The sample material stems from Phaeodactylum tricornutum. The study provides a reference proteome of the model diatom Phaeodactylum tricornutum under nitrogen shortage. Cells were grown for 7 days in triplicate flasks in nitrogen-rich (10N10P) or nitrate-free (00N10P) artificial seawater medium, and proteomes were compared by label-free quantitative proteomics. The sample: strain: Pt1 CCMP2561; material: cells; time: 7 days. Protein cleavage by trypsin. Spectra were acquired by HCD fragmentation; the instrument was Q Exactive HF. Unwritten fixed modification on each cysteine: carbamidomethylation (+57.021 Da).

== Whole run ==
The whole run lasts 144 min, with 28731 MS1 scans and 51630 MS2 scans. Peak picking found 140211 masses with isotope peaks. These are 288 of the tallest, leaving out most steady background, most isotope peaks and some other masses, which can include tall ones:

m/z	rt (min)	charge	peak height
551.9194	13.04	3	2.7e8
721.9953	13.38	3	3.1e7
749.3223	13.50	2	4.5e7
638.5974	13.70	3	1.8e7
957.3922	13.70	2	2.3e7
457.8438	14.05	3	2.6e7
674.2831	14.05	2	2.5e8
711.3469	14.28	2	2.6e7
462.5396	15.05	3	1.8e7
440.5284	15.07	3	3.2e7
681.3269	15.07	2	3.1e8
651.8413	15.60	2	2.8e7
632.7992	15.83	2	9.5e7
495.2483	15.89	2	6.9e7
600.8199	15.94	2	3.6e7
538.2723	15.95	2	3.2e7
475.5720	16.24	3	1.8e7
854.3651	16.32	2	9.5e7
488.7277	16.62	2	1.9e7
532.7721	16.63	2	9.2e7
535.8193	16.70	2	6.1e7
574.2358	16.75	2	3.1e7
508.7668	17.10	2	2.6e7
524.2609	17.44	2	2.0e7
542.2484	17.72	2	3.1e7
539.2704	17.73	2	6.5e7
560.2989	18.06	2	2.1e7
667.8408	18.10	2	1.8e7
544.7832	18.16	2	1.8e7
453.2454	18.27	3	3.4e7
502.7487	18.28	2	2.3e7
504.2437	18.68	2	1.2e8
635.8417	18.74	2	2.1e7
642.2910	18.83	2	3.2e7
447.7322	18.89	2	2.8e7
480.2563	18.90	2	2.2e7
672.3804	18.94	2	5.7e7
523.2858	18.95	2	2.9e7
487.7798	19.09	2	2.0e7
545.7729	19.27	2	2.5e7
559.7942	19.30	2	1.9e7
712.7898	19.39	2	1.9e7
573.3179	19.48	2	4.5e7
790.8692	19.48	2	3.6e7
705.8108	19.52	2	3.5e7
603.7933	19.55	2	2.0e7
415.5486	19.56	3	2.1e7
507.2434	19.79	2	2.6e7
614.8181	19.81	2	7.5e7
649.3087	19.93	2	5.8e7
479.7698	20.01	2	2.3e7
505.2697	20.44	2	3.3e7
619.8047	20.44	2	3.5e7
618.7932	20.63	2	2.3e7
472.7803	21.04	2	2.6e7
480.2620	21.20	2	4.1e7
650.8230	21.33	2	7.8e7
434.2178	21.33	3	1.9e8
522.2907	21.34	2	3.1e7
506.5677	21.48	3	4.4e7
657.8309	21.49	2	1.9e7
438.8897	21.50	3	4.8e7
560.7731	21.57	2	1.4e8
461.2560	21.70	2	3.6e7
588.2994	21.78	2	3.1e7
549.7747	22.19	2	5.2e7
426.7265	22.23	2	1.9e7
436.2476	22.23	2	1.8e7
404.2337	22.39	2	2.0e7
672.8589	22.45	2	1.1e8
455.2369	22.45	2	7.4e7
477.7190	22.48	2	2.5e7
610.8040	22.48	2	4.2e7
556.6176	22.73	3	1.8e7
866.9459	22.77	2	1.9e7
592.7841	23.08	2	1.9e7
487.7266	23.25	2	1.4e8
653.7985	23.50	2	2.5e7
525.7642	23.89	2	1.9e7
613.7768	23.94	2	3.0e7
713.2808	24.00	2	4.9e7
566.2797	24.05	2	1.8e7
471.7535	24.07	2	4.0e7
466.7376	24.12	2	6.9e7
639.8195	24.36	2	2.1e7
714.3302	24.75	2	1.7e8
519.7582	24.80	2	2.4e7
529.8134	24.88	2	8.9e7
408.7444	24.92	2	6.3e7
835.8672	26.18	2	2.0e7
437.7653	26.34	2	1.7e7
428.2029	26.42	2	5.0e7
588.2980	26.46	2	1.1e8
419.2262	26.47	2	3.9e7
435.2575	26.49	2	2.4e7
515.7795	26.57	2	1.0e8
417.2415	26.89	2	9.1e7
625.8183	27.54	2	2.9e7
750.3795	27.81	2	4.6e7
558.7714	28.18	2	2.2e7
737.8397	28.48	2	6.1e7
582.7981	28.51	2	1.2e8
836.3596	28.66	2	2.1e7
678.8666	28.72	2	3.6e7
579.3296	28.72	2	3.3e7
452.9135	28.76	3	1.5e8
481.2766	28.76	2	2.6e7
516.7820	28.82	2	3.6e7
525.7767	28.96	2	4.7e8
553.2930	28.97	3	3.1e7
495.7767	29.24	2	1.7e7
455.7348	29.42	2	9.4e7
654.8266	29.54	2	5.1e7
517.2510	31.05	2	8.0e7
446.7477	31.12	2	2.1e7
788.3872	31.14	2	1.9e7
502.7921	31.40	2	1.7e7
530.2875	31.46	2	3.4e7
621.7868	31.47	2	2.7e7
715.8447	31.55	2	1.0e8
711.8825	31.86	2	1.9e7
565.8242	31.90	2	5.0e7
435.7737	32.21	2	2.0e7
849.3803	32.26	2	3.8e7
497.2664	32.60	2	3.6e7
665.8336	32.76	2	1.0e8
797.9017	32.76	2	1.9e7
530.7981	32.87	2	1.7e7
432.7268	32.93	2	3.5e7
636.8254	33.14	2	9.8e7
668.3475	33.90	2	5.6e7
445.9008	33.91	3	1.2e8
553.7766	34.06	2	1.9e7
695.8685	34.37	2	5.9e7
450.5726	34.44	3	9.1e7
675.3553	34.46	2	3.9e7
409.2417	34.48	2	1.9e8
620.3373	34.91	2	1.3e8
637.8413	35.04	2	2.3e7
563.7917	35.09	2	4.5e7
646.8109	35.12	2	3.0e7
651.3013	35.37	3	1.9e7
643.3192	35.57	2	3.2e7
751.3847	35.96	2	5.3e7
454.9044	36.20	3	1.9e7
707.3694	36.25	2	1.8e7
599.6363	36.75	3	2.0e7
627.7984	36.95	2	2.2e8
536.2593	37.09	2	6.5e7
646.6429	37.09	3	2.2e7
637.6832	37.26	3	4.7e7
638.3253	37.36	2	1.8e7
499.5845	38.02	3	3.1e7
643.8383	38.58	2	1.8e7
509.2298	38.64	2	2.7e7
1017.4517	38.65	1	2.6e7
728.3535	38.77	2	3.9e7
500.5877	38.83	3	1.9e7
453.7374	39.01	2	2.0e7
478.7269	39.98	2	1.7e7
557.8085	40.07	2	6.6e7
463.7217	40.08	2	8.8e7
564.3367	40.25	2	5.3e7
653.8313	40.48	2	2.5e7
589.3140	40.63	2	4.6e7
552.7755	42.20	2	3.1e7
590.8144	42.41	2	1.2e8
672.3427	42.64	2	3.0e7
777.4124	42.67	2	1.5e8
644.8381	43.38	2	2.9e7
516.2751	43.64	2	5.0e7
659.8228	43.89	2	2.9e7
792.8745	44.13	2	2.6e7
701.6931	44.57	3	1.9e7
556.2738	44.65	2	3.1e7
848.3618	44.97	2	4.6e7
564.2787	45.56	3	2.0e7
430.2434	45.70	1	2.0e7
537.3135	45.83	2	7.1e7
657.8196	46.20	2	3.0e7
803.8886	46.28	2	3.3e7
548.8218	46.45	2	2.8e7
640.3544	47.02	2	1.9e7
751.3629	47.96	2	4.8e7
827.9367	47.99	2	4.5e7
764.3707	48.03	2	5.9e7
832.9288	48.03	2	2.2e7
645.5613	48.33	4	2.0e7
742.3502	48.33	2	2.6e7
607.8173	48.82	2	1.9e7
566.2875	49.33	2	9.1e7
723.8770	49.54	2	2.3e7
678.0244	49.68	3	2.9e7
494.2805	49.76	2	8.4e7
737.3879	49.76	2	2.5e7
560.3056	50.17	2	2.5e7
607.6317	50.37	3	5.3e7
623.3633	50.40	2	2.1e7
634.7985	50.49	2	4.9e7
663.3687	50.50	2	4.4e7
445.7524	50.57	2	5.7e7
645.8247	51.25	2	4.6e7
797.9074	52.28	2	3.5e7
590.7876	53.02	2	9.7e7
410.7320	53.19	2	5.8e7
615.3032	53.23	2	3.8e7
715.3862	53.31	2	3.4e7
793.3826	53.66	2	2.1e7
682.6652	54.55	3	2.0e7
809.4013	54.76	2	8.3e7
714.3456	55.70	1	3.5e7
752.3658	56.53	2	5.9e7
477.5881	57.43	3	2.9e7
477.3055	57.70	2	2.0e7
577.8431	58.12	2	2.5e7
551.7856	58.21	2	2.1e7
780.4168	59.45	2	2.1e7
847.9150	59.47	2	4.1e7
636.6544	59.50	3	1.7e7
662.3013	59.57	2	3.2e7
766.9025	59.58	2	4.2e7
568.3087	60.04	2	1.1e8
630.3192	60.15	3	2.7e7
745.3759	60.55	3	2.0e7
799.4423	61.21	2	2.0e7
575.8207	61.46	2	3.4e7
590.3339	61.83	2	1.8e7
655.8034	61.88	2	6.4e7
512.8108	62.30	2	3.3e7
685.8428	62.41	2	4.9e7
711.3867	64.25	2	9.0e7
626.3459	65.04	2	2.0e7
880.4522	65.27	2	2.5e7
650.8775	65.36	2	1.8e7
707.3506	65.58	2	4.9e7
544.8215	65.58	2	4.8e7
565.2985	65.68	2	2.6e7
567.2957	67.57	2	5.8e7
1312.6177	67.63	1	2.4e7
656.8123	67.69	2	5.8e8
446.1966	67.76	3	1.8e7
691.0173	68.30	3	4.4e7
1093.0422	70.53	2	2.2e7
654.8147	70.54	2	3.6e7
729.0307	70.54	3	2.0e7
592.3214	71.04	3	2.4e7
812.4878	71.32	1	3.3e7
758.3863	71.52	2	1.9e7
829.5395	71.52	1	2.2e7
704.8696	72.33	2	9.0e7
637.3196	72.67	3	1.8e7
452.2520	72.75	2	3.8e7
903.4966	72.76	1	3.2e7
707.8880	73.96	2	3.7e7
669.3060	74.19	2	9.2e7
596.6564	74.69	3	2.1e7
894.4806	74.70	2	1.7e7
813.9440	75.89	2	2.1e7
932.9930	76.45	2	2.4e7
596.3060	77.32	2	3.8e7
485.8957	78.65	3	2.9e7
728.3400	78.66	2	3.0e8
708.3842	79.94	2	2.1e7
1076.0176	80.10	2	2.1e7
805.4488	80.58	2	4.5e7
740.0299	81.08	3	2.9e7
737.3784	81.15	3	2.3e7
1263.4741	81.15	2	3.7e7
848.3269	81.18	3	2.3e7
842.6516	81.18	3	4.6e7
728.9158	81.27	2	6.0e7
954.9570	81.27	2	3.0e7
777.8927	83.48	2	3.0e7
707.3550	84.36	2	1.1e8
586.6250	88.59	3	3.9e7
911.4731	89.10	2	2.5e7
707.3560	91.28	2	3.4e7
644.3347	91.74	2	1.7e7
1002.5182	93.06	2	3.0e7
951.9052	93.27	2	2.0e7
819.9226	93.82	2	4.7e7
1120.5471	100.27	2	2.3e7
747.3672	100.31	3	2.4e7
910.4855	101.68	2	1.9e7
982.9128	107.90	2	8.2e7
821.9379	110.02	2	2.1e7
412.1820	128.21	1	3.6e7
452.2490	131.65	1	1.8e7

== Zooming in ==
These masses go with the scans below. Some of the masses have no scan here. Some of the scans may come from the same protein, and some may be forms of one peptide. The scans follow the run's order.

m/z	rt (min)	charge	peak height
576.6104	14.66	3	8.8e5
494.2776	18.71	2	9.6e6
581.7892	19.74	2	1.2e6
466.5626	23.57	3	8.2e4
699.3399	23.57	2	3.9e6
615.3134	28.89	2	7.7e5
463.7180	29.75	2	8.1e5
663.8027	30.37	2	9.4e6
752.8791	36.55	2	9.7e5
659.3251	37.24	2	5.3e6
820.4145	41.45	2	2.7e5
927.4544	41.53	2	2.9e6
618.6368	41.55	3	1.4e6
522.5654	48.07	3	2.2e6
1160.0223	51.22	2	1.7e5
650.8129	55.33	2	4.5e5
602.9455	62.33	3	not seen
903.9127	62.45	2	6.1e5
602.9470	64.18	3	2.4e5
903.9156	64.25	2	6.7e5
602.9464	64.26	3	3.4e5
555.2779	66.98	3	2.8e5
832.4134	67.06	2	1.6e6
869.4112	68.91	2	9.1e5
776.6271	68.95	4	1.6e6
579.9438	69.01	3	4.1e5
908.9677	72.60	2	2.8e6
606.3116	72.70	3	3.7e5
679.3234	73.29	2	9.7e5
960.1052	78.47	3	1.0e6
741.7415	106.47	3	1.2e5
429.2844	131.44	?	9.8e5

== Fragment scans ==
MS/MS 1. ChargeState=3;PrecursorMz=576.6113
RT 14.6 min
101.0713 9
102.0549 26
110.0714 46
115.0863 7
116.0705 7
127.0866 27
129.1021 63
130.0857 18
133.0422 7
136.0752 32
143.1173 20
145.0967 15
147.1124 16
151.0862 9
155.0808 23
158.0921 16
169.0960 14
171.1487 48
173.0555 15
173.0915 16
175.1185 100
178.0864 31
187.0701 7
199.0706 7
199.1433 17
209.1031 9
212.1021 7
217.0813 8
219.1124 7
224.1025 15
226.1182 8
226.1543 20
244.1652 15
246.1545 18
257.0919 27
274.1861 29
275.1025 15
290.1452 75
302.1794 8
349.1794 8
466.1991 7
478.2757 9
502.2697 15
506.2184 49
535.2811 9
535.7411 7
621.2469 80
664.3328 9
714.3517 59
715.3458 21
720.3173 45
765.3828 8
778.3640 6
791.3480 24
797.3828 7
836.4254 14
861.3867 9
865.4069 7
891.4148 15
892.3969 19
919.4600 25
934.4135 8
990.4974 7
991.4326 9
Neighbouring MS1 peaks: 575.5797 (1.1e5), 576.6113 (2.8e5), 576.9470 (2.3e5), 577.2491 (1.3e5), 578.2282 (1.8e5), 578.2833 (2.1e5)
Annotation: y1 175.1185; y2 290.1452; y4 506.2184; y5 621.2469; y6 720.3173; y7 791.3480; y8 892.3969; b2 199.1433; b5 478.2757; b7 664.3328; b8 765.3828; b9 836.4254; y1-NH3 158.0921; b10-H2O 919.4600; b11-H2O 990.4974; a2 171.1487; int(TA-CO) 145.0967; int(TA-H2O) 155.0808; int(TA) 173.0915; int(AD) 187.0701; int(DT-H2O) 199.0706; int(AH) 209.1031; int(DT) 217.0813; immonium H 110.0714
What it could be:
1. VVAAHADTATAVDTDDR [99%]
Protein: DNA polymerase delta small subunit (PTTT1_LOCUS40083, A0A8J9TJ40)

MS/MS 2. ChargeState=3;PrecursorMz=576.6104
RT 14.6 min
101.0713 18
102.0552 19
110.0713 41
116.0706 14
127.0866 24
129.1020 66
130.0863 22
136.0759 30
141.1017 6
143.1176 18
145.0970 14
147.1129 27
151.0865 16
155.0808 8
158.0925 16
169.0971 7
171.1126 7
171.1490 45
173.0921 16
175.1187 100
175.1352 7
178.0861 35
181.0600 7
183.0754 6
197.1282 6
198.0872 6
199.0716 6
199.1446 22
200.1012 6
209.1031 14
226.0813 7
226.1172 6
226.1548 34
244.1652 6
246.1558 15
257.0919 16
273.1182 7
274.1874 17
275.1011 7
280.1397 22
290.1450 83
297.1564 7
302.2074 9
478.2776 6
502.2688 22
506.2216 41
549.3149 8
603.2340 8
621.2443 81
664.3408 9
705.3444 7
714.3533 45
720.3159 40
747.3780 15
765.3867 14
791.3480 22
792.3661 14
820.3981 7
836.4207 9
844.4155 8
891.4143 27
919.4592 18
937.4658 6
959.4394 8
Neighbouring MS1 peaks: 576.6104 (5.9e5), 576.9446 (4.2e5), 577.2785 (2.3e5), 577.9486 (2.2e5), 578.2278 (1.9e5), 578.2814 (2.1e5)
Same precursor as scan 1 and at about the same time. Recurring here: that scan's b8, b9, y1, y2, y4, y5, y6 and y7.
Annotation: y1 175.1187; y2 290.1450; y4 506.2216; y5 621.2443; y6 720.3159; y7 791.3480; b2 199.1446; b5 478.2776; b6 549.3149; b7 664.3408; b8 765.3867; b9 836.4207; b10 937.4658; y1-NH3 158.0925; y2-NH3 273.1182; y5-H2O 603.2340; b8-H2O 747.3780; b10-H2O 919.4592; a2 171.1490; int(VA-CO) 143.1176; int(TA-CO) 145.0970; int(TA-H2O) 155.0808; int(VA) 171.1126; int(TA) 173.0921; int(AH) 209.1031; int(AAH) 280.1397; immonium H 110.0713
What it could be:
1. VVAAHADTATAVDTDDR [99%]
Protein: DNA polymerase delta small subunit (PTTT1_LOCUS40083, A0A8J9TJ40)

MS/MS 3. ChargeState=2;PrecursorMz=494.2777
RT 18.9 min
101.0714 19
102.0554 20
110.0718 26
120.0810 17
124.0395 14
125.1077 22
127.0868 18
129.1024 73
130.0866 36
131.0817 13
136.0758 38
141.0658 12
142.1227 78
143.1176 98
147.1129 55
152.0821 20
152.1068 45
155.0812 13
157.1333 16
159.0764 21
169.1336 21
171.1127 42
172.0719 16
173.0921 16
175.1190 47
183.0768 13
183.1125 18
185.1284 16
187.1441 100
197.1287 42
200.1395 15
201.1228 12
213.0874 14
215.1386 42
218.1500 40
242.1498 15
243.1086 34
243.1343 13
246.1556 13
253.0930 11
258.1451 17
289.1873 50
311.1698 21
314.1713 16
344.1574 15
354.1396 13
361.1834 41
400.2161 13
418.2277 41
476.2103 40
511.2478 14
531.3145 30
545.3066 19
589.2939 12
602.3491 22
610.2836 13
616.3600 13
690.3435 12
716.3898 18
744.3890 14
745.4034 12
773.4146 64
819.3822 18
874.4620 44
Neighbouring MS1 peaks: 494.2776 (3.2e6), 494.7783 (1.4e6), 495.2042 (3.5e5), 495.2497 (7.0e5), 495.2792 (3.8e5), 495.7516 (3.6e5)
Annotation: y1 147.1129; y2 218.1500; y3 289.1873; y4 418.2277; y5 531.3145; y6 602.3491; y7 716.3898; y8 773.4146; y9 874.4620; b2 215.1386; y1-H2O 129.1024; y1-NH3 130.0866; y2-H2O 200.1395; y2-NH3 201.1228; y4-H2O 400.2161; b2-H2O 197.1287; a2 187.1441; int(GNA) 243.1086; int(ALE) 314.1713; int(TGNA) 344.1574; immonium E 102.0554
What it could be:
1. LTGNALEAAK [99%]
Protein: Long-chain acyl-CoA synthetase 4 (U5TS58)

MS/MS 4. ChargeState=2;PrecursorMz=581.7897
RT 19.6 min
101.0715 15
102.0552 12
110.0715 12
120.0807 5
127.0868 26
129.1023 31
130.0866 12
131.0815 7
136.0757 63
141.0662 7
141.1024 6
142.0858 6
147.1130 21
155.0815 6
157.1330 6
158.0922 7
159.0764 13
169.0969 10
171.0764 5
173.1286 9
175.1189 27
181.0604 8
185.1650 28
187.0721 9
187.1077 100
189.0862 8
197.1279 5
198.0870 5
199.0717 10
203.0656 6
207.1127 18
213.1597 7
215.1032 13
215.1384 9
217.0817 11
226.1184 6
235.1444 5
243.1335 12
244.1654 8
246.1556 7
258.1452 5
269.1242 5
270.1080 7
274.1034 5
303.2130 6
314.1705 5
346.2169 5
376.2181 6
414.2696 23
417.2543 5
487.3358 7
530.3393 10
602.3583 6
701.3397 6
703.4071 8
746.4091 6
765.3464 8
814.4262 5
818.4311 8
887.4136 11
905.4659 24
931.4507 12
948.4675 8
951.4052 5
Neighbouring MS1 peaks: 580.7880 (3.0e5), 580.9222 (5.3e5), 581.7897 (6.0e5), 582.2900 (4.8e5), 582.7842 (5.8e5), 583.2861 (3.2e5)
Annotation: y1 175.1189; y2 246.1556; y3 417.2543; y4 530.3393; y6 746.4091; y8 948.4675; b2 215.1032; y1-NH3 158.0922; y8-NH3 931.4507; a2 187.1077
What it could be:
1. DVSDTDLK(carb)AR [60%]
2. (carb)-DVSDTDLKAR [20%]
Localization is not certain.
Protein: Long-chain acyl-CoA synthetase 4 (U5TS58), if the peptide is right

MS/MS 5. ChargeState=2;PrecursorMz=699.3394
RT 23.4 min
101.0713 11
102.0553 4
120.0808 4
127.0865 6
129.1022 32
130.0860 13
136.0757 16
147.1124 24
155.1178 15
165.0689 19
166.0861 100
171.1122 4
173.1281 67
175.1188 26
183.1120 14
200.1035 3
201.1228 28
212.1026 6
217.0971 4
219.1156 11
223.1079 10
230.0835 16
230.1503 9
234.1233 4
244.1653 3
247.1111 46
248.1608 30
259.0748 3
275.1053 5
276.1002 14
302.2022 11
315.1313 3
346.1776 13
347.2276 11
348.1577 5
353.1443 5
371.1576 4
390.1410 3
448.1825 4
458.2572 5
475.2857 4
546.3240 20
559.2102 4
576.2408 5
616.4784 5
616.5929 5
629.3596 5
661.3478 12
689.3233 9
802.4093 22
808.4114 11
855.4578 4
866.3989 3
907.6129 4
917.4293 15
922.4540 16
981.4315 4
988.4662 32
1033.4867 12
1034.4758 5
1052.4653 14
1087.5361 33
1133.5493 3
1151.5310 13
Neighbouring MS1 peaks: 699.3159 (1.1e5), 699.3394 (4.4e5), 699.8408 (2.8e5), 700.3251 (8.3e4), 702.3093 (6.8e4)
Annotation: y1 147.1124; y2 248.1608; y3 347.2276; y4 475.2857; y5 546.3240; y6 661.3478; y7 808.4114; y8 922.4540; b2 201.1228; b3 348.1577; y1-H2O 129.1022; y1-NH3 130.0860; y2-H2O 230.1503; y4-NH3 458.2572; y9-NH3 1033.4867; y10-CH4SO 1133.5493; b2-H2O 183.1120; a2 173.1281; int(DAQ) 315.1313; int(M(ox)QN) 390.1410; int(NFDA) 448.1825; immonium Q 101.0713; immonium F 120.0808
What it could be:
1. TVM(ox)QNFDAQVTK [99%]
Protein: Long-chain acyl-CoA synthetase 4 (U5TS58)

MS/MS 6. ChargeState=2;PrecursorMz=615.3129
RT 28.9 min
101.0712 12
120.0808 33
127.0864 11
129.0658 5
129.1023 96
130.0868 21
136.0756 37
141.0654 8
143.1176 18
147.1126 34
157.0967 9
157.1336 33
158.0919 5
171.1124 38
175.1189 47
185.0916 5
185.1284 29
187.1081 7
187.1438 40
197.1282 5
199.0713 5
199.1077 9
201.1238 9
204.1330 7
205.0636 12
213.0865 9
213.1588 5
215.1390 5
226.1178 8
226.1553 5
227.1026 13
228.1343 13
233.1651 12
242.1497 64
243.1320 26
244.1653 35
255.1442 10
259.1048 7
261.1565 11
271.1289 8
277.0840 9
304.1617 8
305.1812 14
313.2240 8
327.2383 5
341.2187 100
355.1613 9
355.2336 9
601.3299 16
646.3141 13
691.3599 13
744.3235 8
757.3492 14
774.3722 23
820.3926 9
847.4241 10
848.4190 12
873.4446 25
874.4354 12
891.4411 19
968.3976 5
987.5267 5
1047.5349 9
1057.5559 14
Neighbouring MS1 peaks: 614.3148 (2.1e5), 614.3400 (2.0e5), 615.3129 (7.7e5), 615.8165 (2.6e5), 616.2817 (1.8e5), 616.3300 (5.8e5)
Annotation: y1 147.1126; y2 244.1653; y3 341.2187; b2 205.0636; y1-H2O 129.1023; y1-NH3 130.0868; y2-H2O 226.1553; b2-CH4SO 141.0654
What it could be:
1. M(ox)GNEGIASLPPK [90%]
Protein: Long-chain acyl-CoA synthetase 4 (U5TS58)
Likely interfering peptide: VAALVQQEVDR, charge 2, m/z 614.34; its peaks: b2 171.1124; y1 175.1189; b3 242.1497; b4 355.2336; y5 646.3141; y6 774.3722; y7 873.4446

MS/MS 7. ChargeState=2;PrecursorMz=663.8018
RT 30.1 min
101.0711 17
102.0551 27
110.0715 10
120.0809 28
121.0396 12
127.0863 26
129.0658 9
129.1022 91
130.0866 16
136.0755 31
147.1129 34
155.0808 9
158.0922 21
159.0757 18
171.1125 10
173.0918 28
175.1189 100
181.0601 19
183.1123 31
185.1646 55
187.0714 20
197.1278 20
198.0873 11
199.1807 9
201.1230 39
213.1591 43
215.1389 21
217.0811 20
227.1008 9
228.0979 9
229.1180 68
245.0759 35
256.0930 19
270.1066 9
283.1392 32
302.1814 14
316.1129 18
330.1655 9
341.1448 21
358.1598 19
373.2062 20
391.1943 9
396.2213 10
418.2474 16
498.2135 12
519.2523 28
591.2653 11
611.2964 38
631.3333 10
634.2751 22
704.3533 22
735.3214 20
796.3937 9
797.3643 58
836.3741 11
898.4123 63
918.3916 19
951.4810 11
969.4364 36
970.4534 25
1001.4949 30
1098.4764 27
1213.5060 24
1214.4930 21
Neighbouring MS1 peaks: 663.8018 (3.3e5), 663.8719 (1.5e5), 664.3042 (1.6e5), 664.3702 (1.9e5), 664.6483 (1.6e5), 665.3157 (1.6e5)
Annotation: y1 175.1189; y3 498.2135; y4 611.2964; y6 797.3643; y7 898.4123; y8 969.4364; y9 1098.4764; y10 1213.5060; b2 229.1180; b3 358.1598; y1-NH3 158.0922; a2 201.1230; a3 330.1655; int(DEA) 316.1129; immonium E 102.0551; immonium Y 136.0755
What it could be:
1. IDEATGELCYR [99%]
Protein: Long-chain acyl-CoA synthetase 4 (U5TS58)
Likely interfering peptide: TKPGQIIECETTDAESGR, charge 3, m/z 664.65; its peaks: y5 519.2523; y6 634.2751; y7 735.3214; y8 836.3741

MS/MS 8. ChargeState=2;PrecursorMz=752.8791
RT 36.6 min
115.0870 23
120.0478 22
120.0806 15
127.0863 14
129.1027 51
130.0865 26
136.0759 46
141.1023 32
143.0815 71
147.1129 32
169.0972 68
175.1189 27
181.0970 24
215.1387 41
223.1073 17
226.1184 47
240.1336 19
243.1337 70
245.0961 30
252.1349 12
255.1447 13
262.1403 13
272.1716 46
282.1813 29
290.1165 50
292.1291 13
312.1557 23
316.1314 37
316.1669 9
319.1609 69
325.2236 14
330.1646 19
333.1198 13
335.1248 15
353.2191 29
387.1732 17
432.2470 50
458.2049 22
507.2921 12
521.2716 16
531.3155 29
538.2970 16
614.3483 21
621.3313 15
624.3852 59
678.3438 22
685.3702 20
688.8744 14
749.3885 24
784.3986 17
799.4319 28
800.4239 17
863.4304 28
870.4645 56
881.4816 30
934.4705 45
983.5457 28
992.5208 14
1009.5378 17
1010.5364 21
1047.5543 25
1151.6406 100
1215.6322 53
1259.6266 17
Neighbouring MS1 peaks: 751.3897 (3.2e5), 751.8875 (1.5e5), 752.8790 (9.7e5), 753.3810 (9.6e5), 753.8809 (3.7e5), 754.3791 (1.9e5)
Annotation: y1 147.1129; y2 262.1403; y3 319.1609; y4 432.2470; y5 531.3155; y6 678.3438; y7 749.3885; y8 863.4304; y9 934.4705; y10 1047.5543; y12 1215.6322; b2 143.0815; b3 290.1165; b4 387.1732; b5 458.2049; y1-H2O 129.1027; y1-NH3 130.0865; y6-CH4SO 614.3483; y8-CH4SO 799.4319; y9-CH4SO 870.4645; y12-CH4SO 1151.6406; b3-CH4SO 226.1184; b6-CH4SO 507.2921; a2 115.0870; int(PAL) 282.1813; int(AM(ox)P) 316.1314; int(PALA) 353.2191; int(PALANA) 538.2970
What it could be:
1. AAM(ox)PALANAM(ox)VIGDK [99%]
Protein: Long-chain acyl-CoA synthetase 4 (U5TS58)

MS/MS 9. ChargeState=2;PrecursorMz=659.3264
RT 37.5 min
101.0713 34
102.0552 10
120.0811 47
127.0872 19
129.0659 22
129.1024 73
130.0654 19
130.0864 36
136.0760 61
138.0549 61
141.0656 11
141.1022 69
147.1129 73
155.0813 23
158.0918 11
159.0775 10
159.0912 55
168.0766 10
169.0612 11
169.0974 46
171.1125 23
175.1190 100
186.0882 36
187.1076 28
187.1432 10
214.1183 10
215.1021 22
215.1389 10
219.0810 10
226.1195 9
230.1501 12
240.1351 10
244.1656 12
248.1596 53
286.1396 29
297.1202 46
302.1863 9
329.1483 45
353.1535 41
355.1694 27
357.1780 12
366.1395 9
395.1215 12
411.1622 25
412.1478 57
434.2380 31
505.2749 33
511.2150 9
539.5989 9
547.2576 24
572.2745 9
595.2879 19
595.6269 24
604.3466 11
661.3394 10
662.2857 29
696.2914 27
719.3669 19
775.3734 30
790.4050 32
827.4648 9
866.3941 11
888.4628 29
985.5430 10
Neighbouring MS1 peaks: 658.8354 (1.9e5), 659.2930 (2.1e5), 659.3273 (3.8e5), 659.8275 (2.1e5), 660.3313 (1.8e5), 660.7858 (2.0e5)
Annotation: y1 147.1129; y2 248.1596; y3 434.2380; y4 505.2749; y5 604.3466; y6 719.3669; y7 790.4050; y11++ 595.2879; b2 186.0882; y1-H2O 129.1024; y1-NH3 130.0864; y2-H2O 230.1501; b2-H2O 168.0766; b2-NH3 169.0612; b3-NH3 297.1202; b4-H2O 411.1622; b4-NH3 412.1478; b5-NH3 511.2150; b7-H2O 696.2914; b9-H2O 866.3941; a1 101.0713; a2 158.0918; int(DVA) 286.1396; int(ADVA) 357.1780; immonium W 159.0912
What it could be:
1. QGQDVADVAWTK [99%]
Protein: Long-chain acyl-CoA synthetase 4 (U5TS58)

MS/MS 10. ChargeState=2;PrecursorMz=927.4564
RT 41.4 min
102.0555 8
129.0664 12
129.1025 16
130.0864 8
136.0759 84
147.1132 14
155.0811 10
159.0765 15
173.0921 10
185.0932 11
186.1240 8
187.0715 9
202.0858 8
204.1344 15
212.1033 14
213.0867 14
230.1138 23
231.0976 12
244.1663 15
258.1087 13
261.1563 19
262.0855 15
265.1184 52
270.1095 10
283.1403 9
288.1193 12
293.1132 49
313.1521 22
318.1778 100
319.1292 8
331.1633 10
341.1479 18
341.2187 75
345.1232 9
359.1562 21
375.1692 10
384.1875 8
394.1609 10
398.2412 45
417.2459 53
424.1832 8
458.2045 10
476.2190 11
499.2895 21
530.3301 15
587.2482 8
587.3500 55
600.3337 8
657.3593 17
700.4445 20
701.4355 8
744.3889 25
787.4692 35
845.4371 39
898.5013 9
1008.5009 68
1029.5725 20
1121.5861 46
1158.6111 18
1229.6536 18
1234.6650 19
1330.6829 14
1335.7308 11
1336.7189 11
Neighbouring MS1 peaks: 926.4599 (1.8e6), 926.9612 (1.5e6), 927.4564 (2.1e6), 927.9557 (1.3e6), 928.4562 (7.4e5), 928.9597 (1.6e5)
Annotation: y1 147.1132; y2 244.1663; y3 341.2187; y4 398.2412; y5 499.2895; y6 600.3337; y7 657.3593; y8 744.3889; y9 845.4371; y10 1008.5009; y11 1121.5861; y12 1234.6650; b2 129.0664; b3 258.1087; b4 359.1562; y1-H2O 129.1025; y1-NH3 130.0864; b4-H2O 341.1479; a3 230.1138; a4 331.1633; int(GP) 155.0811; int(GT) 159.0765; int(GE) 187.0715; int(ET-H2O) 213.0867; int(ET) 231.0976; int(TC) 262.0855; int(YT) 265.1184; int(GET-H2O) 270.1095; int(GET) 288.1193; int(CTL) 375.1692; int(TCTL) 476.2190; immonium E 102.0555; immonium Y 136.0759
What it could be:
1. AGETCTLIYTSGTTGPPK [90%]
Protein: Long-chain acyl-CoA synthetase 4 (U5TS58)

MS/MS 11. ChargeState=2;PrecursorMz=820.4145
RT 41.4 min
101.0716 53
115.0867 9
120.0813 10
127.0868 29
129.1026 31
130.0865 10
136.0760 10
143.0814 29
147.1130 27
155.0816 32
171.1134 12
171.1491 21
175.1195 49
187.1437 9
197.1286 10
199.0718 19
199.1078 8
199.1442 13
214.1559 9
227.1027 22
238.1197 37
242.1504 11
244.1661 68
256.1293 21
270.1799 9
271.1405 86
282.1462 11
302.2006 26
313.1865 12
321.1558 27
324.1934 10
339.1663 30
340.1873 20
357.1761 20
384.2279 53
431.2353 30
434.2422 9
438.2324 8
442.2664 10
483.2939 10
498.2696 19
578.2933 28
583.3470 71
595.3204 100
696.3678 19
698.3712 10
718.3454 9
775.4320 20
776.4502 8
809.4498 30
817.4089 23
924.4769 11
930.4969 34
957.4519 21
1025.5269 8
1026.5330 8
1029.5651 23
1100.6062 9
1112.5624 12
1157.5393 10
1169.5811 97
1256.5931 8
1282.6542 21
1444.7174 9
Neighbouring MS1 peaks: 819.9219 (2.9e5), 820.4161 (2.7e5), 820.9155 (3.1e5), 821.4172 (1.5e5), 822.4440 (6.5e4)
Annotation: y1 147.1130; y2 244.1661; y5 583.3470; y6 698.3712; y9 957.4519; y11 1157.5393; y12 1256.5931; b2 143.0814; b3 271.1405; b4 384.2279; b5 483.2939; y1-H2O 129.1026; y1-NH3 130.0865; a2 115.0867; int(AQL) 313.1865; int(PEL) 340.1873; immonium Q 101.0716
What it could be:
1. AAQLVAEGSDDPELPK [98%]
Protein: Uncharacterized protein (PTTT1_LOCUS5315, A0A8J9T5T2)
Likely interfering peptide: GPTTLGSTDLTPPPER, charge 2, m/z 819.92; its peaks: b2 155.0816; y1 175.1195; b3 256.1293; b4 357.1761; y4 498.2696; y5 595.3204; y6 696.3678; y7 809.4498; y8 924.4769; y9 1025.5269; y10 1112.5624; y11 1169.5811

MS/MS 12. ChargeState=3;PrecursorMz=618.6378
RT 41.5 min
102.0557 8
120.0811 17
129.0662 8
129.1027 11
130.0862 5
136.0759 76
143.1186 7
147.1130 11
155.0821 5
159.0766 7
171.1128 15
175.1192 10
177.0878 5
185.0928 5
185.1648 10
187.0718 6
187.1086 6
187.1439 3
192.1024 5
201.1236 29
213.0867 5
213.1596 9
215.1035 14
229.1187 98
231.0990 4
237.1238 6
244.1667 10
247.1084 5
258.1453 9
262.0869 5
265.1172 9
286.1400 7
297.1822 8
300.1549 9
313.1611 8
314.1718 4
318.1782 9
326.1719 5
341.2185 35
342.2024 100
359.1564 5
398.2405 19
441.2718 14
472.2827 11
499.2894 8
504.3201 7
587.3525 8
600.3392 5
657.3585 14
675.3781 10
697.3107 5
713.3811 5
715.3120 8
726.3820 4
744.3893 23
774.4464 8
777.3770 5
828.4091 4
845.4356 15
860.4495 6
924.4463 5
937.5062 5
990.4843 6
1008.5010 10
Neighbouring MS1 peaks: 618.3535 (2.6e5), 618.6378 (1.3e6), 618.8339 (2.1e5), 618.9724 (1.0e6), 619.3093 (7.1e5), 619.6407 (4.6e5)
Same neutral mass as scan 10, at another charge and at about the same time. Recurring here: that scan's y3, y4, y5, y6, y7, y8, y9 and y10.
Annotation: y1 147.1130; y2 244.1667; y3 341.2185; y3++ 171.1128; y4 398.2405; y5 499.2894; y6 600.3392; y7 657.3585; y8 744.3893; y9 845.4356; y10 1008.5010; b2 129.0662; b4 359.1564; y1-H2O 129.1027; y1-NH3 130.0862; y8-H2O 726.3820; y9-NH3 828.4091; y10-H2O 990.4843; b7-H2O 715.3120; immonium E 102.0557; immonium Y 136.0759
What it could be:
1. AGETCTLIYTSGTTGPPK [99%]
Protein: Long-chain acyl-CoA synthetase 4 (U5TS58)

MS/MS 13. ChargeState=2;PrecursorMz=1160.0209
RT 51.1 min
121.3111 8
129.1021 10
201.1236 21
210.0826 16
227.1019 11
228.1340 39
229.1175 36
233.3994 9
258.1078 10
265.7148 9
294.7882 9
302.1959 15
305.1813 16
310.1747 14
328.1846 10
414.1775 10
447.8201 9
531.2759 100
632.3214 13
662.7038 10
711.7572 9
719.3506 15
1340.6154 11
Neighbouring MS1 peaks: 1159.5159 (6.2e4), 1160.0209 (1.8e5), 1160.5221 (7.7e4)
Annotation: y3 305.1813; y5 531.2759; y6 632.3214; y7 719.3506; b2 229.1175; b3 328.1846; y1-H2O 129.1021; b3-H2O 310.1747; a2 201.1236; int(PE) 227.1019; int(VQ) 228.1340; int(QE) 258.1078
What it could be:
1. EVVQECGITYCM(ox)LSTPEASK at M+1 [90%]
Protein: Oxidoreductase (PHATRDRAFT_17487, B7FPF9)

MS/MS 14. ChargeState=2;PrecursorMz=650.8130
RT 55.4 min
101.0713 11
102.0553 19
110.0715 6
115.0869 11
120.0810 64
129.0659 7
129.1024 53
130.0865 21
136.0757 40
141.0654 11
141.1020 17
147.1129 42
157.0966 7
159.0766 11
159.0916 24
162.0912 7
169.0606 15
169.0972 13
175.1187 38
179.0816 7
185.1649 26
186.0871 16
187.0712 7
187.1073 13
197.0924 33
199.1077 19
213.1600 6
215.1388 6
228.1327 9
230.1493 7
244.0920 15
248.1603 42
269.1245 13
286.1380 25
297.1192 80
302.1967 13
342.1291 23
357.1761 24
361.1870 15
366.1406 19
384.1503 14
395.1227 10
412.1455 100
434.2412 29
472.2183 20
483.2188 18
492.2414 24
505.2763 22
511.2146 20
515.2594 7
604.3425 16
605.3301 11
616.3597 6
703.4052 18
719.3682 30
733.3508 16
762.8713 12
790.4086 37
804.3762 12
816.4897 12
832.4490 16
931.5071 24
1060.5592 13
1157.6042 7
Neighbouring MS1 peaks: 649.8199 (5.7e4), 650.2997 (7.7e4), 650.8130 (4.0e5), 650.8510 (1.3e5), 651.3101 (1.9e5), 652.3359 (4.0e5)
Against scan 9, the neutral mass is about 17.03 Da lighter. Shared peaks include that scan's y1, y2, y3, y4, y5, y6 and y7. Moved by the same mass: scan 9's b2 to 169.0606.
Annotation: y1 147.1129; y2 248.1603; y3 434.2412; y4 505.2763; y5 604.3425; y6 719.3682; y7 790.4086; b2 169.0606; b3 297.1192; b4 412.1455; b5 511.2146; y1-H2O 129.1024; y1-NH3 130.0865; y2-H2O 230.1493; b4-NH3 395.1227; a2 141.0654; a3 269.1245; a4 384.1503; a5 483.2188; int(DVA) 286.1380; int(ADVA) 357.1761; int(DVAW) 472.2183; immonium Q 101.0713; immonium W 159.0916
What it could be:
1. (pyro)-QGQDVADVAWTK [99%]
Protein: Long-chain acyl-CoA synthetase 4 (U5TS58)

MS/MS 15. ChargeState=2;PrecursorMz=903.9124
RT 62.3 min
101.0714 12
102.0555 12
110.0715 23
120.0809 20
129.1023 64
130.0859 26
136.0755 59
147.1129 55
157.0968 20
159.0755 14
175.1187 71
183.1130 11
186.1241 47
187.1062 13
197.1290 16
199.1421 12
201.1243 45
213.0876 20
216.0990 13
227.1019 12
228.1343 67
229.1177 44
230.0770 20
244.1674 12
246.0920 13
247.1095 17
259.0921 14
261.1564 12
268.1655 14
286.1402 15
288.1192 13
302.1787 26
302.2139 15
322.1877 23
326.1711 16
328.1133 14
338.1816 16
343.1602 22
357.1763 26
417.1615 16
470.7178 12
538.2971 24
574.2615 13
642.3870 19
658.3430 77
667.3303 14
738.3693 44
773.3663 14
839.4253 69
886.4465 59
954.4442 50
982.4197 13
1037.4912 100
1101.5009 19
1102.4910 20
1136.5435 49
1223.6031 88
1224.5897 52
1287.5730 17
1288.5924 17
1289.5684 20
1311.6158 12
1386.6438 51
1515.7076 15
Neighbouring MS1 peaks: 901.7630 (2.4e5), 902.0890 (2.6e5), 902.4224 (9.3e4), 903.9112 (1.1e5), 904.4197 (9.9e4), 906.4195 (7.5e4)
Annotation: y1 175.1187; y2 338.1816; y4 538.2971; y6 738.3693; y7 839.4253; y8 954.4442; y11 1287.5730; b3 228.1343; b4 357.1763; y9-CH4SO 1037.4912; y12-CH4SO 1386.6438; a2 101.0714; int(GVE) 286.1402; int(DTA) 288.1192; int(DTAE) 417.1615; immonium E 102.0555; immonium Y 136.0755
What it could be:
1. AGVEYSVM(ox)DTAESLYR [99%]
Protein: Oxidoreductase (PHATRDRAFT_17487, B7FPF9)

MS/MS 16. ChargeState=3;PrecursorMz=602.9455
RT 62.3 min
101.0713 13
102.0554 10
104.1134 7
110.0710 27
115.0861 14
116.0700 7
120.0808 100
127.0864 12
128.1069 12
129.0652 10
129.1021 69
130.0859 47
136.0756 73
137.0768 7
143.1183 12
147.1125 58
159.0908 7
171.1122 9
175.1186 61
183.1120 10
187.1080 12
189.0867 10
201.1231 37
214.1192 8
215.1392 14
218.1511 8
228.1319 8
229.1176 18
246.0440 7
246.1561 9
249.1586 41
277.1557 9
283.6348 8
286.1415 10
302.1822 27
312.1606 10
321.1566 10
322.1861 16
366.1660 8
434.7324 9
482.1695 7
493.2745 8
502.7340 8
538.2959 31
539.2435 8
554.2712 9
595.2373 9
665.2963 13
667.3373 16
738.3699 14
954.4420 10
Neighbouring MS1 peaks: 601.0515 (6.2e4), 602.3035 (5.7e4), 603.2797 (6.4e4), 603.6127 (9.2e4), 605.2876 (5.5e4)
The same neutral mass as scan 15, in a different charge state and at about the same time. Recurring here: scan 15's b3, y1, y4, y6 and y8.
Annotation: y1 175.1186; y4 538.2959; y5 667.3373; y6 738.3699; y8 954.4420; b2 129.0652; b3 228.1319; y2-NH3 321.1566; a2 101.0713; immonium E 102.0554; immonium Y 136.0756
What it could be:
1. AGVEYSVM(ox)DTAESLYR [90%]
Protein: Oxidoreductase (PHATRDRAFT_17487, B7FPF9)

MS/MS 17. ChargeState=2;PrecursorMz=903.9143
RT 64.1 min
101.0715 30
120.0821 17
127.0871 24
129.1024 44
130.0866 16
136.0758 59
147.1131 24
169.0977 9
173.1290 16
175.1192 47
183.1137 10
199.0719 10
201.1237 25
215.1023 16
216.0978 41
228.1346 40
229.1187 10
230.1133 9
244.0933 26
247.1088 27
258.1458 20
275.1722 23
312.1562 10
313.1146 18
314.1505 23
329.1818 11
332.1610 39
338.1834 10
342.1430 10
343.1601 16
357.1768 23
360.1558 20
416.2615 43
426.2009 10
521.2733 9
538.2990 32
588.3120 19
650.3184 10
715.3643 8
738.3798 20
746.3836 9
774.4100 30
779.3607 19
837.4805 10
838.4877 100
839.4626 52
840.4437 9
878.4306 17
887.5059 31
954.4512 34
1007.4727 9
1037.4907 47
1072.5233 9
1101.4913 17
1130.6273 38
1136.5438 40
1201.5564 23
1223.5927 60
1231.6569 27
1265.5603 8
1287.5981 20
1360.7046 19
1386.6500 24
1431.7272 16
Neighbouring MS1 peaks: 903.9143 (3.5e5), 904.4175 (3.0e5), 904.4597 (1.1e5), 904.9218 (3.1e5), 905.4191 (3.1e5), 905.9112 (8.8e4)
Same neutral mass as scan 16, at another charge, but 2 min later. The peaks in common include that scan's b3, y1, y4, y6 and y8.
Annotation: y1 175.1192; y2 338.1834; y4 538.2990; y6 738.3798; y8 954.4512; y9 1101.4913; y11 1287.5981; b3 228.1346; b4 357.1768; y4-NH3 521.2733; y5-NH3 650.3184; y9-CH4SO 1037.4907; y11-CH4SO 1223.5927; y12-CH4SO 1386.6500; a2 101.0715; a4 329.1818; immonium Y 136.0758
What it could be:
1. AGVEYSVM(ox)DTAESLYR [99%]
Protein: Oxidoreductase (PHATRDRAFT_17487, B7FPF9)

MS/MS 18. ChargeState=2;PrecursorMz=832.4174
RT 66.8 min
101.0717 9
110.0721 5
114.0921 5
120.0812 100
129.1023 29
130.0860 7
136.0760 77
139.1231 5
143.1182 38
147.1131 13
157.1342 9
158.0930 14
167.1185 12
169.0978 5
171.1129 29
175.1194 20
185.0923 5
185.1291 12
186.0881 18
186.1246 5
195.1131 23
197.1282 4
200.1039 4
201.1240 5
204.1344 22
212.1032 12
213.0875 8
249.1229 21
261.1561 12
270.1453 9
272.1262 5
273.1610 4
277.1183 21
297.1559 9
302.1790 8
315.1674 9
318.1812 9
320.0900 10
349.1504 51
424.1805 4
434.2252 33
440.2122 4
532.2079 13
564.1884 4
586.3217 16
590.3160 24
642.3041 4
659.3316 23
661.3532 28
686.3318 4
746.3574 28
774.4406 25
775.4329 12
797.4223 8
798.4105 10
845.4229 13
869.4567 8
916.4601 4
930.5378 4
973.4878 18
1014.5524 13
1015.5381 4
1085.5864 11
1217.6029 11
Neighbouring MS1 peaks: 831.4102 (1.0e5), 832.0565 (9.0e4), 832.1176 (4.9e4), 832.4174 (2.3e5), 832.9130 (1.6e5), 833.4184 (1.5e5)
Annotation: y1 147.1131; y2 204.1344; y4 434.2252; y6 590.3160; y7 661.3532; y8 774.4406; y13 1217.6029; b2 171.1129; b3 318.1812; y1-H2O 129.1023; y1-NH3 130.0860; y2-H2O 186.1246; y3-H2O 315.1674; a2 143.1182; int(DGV) 272.1262; immonium F 120.0812
What it could be:
1. AVFEGDDGVLAGVTEGK [90%]
Protein: Oxidoreductase (PHATRDRAFT_17487, B7FPF9)

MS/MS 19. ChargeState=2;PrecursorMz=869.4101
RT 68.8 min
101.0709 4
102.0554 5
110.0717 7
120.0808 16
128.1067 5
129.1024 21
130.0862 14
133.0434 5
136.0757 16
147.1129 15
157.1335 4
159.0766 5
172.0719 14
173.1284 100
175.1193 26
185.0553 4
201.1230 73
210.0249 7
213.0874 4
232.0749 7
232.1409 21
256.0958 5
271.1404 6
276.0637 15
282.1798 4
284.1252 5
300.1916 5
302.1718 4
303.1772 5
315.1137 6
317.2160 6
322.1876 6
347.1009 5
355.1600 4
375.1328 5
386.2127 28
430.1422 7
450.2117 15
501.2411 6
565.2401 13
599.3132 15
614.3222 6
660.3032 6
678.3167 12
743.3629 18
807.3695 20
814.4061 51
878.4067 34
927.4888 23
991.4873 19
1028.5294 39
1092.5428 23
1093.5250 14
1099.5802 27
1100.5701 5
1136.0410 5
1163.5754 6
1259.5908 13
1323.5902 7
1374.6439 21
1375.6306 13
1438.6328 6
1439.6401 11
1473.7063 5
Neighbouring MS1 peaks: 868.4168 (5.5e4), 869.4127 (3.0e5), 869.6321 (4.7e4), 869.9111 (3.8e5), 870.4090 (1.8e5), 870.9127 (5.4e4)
Annotation: y1 175.1193; y2 303.1772; y3 450.2117; y4 565.2401; y5 678.3167; y6 807.3695; y7 878.4067; y8 991.4873; y9 1092.5428; y10 1163.5754; y11 1323.5902; y12 1438.6328; b2 201.1230; b3 300.1916; y3-CH4SO 386.2127; y4-CH4SO 501.2411; y5-CH4SO 614.3222; y5-H2O 660.3032; y6-CH4SO 743.3629; y7-CH4SO 814.4061; y8-CH4SO 927.4888; y10-CH4SO 1099.5802; y13-CH4SO 1473.7063; b3-H2O 282.1798; a2 173.1284; int(CA) 232.0749; int(DC) 276.0637; int(DCA) 347.1009; int(VDC) 375.1328; immonium Q 101.0709; immonium E 102.0554; immonium C(cam) 133.0434
What it could be:
1. SIVDCATLAELDM(ox)QR [99%]
Protein: Oxidoreductase (PHATRDRAFT_17487, B7FPF9)

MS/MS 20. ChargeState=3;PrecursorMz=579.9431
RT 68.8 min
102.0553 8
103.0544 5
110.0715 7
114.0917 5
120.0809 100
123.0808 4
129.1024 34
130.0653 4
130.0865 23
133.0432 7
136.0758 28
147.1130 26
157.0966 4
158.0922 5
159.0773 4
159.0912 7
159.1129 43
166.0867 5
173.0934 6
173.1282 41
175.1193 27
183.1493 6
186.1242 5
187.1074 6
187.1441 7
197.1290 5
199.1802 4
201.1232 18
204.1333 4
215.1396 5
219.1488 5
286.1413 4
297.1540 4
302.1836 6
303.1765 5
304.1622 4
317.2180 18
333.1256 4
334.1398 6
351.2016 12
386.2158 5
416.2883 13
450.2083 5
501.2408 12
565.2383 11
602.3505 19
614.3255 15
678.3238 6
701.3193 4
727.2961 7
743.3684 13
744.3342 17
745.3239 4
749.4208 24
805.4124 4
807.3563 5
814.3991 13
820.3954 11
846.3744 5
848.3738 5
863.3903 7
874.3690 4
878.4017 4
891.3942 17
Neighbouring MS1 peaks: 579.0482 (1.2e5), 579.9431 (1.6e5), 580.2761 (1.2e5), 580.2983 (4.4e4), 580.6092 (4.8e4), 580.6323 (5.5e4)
Same neutral mass as scan 19, in a different charge state and at about the same time. Recurring here: that scan's b2, y1, y2, y3, y4, y5, y6 and y7.
Annotation: y1 175.1193; y2 303.1765; y3 450.2083; y4 565.2383; y5 678.3238; y6 807.3563; y7 878.4017; b2 201.1232; y1-NH3 158.0922; y3-CH4SO 386.2158; y4-CH4SO 501.2408; y5-CH4SO 614.3255; y6-CH4SO 743.3684; y7-CH4SO 814.3991; a2 173.1282; immonium E 102.0553; immonium C(cam) 133.0432
What it could be:
1. SIVDCATLAELDM(ox)QR [99%]
Protein: Oxidoreductase (PHATRDRAFT_17487, B7FPF9)

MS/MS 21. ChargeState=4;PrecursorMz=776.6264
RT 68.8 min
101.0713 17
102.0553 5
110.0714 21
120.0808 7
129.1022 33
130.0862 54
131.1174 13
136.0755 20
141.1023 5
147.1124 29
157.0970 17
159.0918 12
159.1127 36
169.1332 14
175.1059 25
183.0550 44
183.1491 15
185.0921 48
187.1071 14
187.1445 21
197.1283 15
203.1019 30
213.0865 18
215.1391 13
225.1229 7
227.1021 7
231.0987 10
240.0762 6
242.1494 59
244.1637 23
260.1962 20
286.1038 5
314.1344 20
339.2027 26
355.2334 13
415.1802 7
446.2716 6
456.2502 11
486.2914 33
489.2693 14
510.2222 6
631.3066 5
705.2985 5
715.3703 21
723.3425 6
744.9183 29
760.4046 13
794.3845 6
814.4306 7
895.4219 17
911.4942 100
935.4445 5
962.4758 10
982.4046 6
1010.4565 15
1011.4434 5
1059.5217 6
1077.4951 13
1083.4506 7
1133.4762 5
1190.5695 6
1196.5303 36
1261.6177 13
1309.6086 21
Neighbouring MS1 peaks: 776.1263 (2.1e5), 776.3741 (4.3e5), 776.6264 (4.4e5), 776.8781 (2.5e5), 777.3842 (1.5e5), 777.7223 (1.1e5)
Annotation: y1 147.1124; y2 260.1962; y4 486.2914; y6 760.4046; y8 962.4758; y9 1077.4951; y10 1190.5695; y11 1261.6177; y11++ 631.3066; y17++ 935.4445; b2 203.1019; y1-H2O 129.1022; y1-NH3 130.0862; b2-H2O 185.0921; b3-H2O 314.1344; b4-H2O 415.1802; a2 175.1059; immonium Q 101.0713; immonium E 102.0553; immonium H 110.0714; immonium W 159.0918
What it could be:
1. TTETIDSQGWLHSGDIVAIDSDHHPEIK at M+2 [90%]
Protein: Long-chain acyl-CoA synthetase 4 (U5TS58)

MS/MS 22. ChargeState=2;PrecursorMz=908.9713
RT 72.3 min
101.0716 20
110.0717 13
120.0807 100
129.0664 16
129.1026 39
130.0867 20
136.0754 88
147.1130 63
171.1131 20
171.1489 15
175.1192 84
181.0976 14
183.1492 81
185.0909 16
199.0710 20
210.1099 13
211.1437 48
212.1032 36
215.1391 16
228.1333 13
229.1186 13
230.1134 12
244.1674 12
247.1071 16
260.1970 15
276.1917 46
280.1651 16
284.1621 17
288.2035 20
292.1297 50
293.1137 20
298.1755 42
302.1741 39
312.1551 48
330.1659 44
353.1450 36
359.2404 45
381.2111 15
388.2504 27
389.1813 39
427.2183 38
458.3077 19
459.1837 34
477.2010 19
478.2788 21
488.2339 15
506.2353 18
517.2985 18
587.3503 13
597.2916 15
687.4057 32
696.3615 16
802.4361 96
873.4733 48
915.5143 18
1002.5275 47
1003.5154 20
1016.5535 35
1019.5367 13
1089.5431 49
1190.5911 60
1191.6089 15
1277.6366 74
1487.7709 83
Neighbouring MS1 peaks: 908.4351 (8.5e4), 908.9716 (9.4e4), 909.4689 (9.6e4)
Annotation: y1 175.1192; y2 288.2035; y3 359.2404; y4 458.3077; y5 587.3503; y7 802.4361; y8 873.4733; y9 1002.5275; y10 1089.5431; y11 1190.5911; y12 1277.6366; y14 1487.7709; b3 330.1659; b4 427.2183; b2-H2O 199.0710; b3-H2O 312.1551; a3 302.1741; int(SLP-H2O) 280.1651; int(SLP) 298.1755; immonium Q 101.0716
What it could be:
1. (ac)-SSLPLSTSEASQEVAIR [99%]
Protein: Long-chain acyl-CoA synthetase 4 (U5TS58)

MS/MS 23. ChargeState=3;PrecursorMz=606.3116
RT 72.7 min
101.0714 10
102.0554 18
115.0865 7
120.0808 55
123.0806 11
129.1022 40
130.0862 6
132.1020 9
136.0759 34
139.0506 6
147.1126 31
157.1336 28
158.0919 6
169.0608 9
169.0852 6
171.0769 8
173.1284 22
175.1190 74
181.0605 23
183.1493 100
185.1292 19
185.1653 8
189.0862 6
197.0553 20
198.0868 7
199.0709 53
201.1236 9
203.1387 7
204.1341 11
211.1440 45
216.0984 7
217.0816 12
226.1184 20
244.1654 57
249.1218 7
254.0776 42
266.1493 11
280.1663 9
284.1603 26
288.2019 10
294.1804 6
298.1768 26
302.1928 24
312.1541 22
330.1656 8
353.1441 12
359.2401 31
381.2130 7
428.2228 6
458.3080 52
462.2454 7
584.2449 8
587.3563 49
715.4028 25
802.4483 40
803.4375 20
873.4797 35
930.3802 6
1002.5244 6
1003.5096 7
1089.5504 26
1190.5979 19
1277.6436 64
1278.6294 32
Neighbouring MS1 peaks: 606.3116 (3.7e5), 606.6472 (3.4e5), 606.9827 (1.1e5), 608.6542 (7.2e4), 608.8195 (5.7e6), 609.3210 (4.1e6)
The same neutral mass as scan 22, at another charge and at about the same time. The peaks in common include scan 22's y4, y5, y7, y8, y9, y10, y11 and y12.
Annotation: y1 175.1190; y2 288.2019; y3 359.2401; y4 458.3080; y5 587.3563; y5++ 294.1804; y6 715.4028; y7 802.4483; y8 873.4797; y9 1002.5244; y10 1089.5504; y11 1190.5979; y12 1277.6436; b2 217.0816; b3 330.1656; y1-NH3 158.0919; b2-H2O 199.0709; b3-H2O 312.1541; a1 102.0554; a2 189.0862; int(SLP-H2O) 280.1663; int(SLP) 298.1768; immonium Q 101.0714
What it could be:
1. (ac)-SSLPLSTSEASQEVAIR [99%]
Protein: Long-chain acyl-CoA synthetase 4 (U5TS58)

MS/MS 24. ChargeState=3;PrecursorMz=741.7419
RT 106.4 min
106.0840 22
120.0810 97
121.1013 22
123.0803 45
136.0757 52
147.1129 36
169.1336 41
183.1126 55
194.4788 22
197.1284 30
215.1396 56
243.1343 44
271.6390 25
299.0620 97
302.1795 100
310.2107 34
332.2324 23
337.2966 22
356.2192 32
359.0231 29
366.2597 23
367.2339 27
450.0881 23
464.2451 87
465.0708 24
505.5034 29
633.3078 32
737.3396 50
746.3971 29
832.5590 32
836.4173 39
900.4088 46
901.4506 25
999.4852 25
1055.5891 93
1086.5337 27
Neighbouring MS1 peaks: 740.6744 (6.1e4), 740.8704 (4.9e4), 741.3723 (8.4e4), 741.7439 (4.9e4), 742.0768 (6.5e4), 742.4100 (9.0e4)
Annotation: y1 147.1129; y5 633.3078; y6 746.3971; y9 1055.5891; b2 243.1343; b3 356.2192; a2 215.1396; int(PVL) 310.2107; int(VAPV) 367.2339
What it could be:
1. ELIITAGGENVAPVLIEDELK [90%]
Protein: Long-chain acyl-CoA synthetase 4 (U5TS58)

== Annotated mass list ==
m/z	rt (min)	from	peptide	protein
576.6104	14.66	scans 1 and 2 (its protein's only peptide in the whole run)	VVAAHADTATAVDTDDR	DNA polymerase delta small subunit (A0A8J9TJ40) (rests on one peptide)
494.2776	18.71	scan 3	LTGNALEAAK	Long-chain acyl-CoA synthetase 4 (U5TS58)
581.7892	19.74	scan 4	DVSDTDLK(carb)AR (uncertain)	Long-chain acyl-CoA synthetase 4 (U5TS58), if the peptide is right
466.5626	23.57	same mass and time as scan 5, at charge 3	TVM(ox)QNFDAQVTK	Long-chain acyl-CoA synthetase 4 (U5TS58)
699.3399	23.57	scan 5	TVM(ox)QNFDAQVTK	Long-chain acyl-CoA synthetase 4 (U5TS58)
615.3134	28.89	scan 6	M(ox)GNEGIASLPPK	Long-chain acyl-CoA synthetase 4 (U5TS58)
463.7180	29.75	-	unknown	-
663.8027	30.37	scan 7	IDEATGELCYR	Long-chain acyl-CoA synthetase 4 (U5TS58)
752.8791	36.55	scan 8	AAM(ox)PALANAM(ox)VIGDK	Long-chain acyl-CoA synthetase 4 (U5TS58)
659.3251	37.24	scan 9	QGQDVADVAWTK	Long-chain acyl-CoA synthetase 4 (U5TS58)
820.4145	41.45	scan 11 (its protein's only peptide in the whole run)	AAQLVAEGSDDPELPK	Uncharacterized protein (A0A8J9T5T2) (rests on one peptide)
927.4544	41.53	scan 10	AGETCTLIYTSGTTGPPK	Long-chain acyl-CoA synthetase 4 (U5TS58)
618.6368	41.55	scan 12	AGETCTLIYTSGTTGPPK	Long-chain acyl-CoA synthetase 4 (U5TS58)
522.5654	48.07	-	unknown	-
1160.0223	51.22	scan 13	EVVQECGITYCM(ox)LSTPEASK at M+1	Oxidoreductase (B7FPF9)
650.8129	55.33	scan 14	(pyro)-QGQDVADVAWTK	Long-chain acyl-CoA synthetase 4 (U5TS58)
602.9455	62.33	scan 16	AGVEYSVM(ox)DTAESLYR	Oxidoreductase (B7FPF9)
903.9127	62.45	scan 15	AGVEYSVM(ox)DTAESLYR	Oxidoreductase (B7FPF9)
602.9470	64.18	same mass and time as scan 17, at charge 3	AGVEYSVM(ox)DTAESLYR	Oxidoreductase (B7FPF9)
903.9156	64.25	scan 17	AGVEYSVM(ox)DTAESLYR	Oxidoreductase (B7FPF9)
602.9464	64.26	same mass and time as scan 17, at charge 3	AGVEYSVM(ox)DTAESLYR	Oxidoreductase (B7FPF9)
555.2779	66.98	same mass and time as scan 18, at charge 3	AVFEGDDGVLAGVTEGK	Oxidoreductase (B7FPF9)
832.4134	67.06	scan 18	AVFEGDDGVLAGVTEGK	Oxidoreductase (B7FPF9)
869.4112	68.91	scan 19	SIVDCATLAELDM(ox)QR	Oxidoreductase (B7FPF9)
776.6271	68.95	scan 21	TTETIDSQGWLHSGDIVAIDSDHHPEIK at M+2	Long-chain acyl-CoA synthetase 4 (U5TS58)
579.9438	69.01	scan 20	SIVDCATLAELDM(ox)QR	Oxidoreductase (B7FPF9)
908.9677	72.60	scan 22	(ac)-SSLPLSTSEASQEVAIR	Long-chain acyl-CoA synthetase 4 (U5TS58)
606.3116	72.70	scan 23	(ac)-SSLPLSTSEASQEVAIR	Long-chain acyl-CoA synthetase 4 (U5TS58)
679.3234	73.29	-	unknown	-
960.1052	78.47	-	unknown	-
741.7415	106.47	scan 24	ELIITAGGENVAPVLIEDELK	Long-chain acyl-CoA synthetase 4 (U5TS58)
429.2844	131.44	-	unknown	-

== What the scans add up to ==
- Scans 3, 5, 6, 7, 8, 9, 10, 12, 14, 21, 22, 23 and 24: 10 peptides of Long-chain acyl-CoA synthetase 4 (U5TS58). These scans cover residues 2-42, 56-67, 214-231, 448-458, 473-500, 514-549 and 573-582 of its 663 residues. Scan 4 may belong here too.
- Scans 13, 15, 16, 17, 18, 19 and 20: 4 peptides of Oxidoreductase (PHATRDRAFT_17487, B7FPF9). These scans cover residues 63-114 and 263-278 of its 316 residues.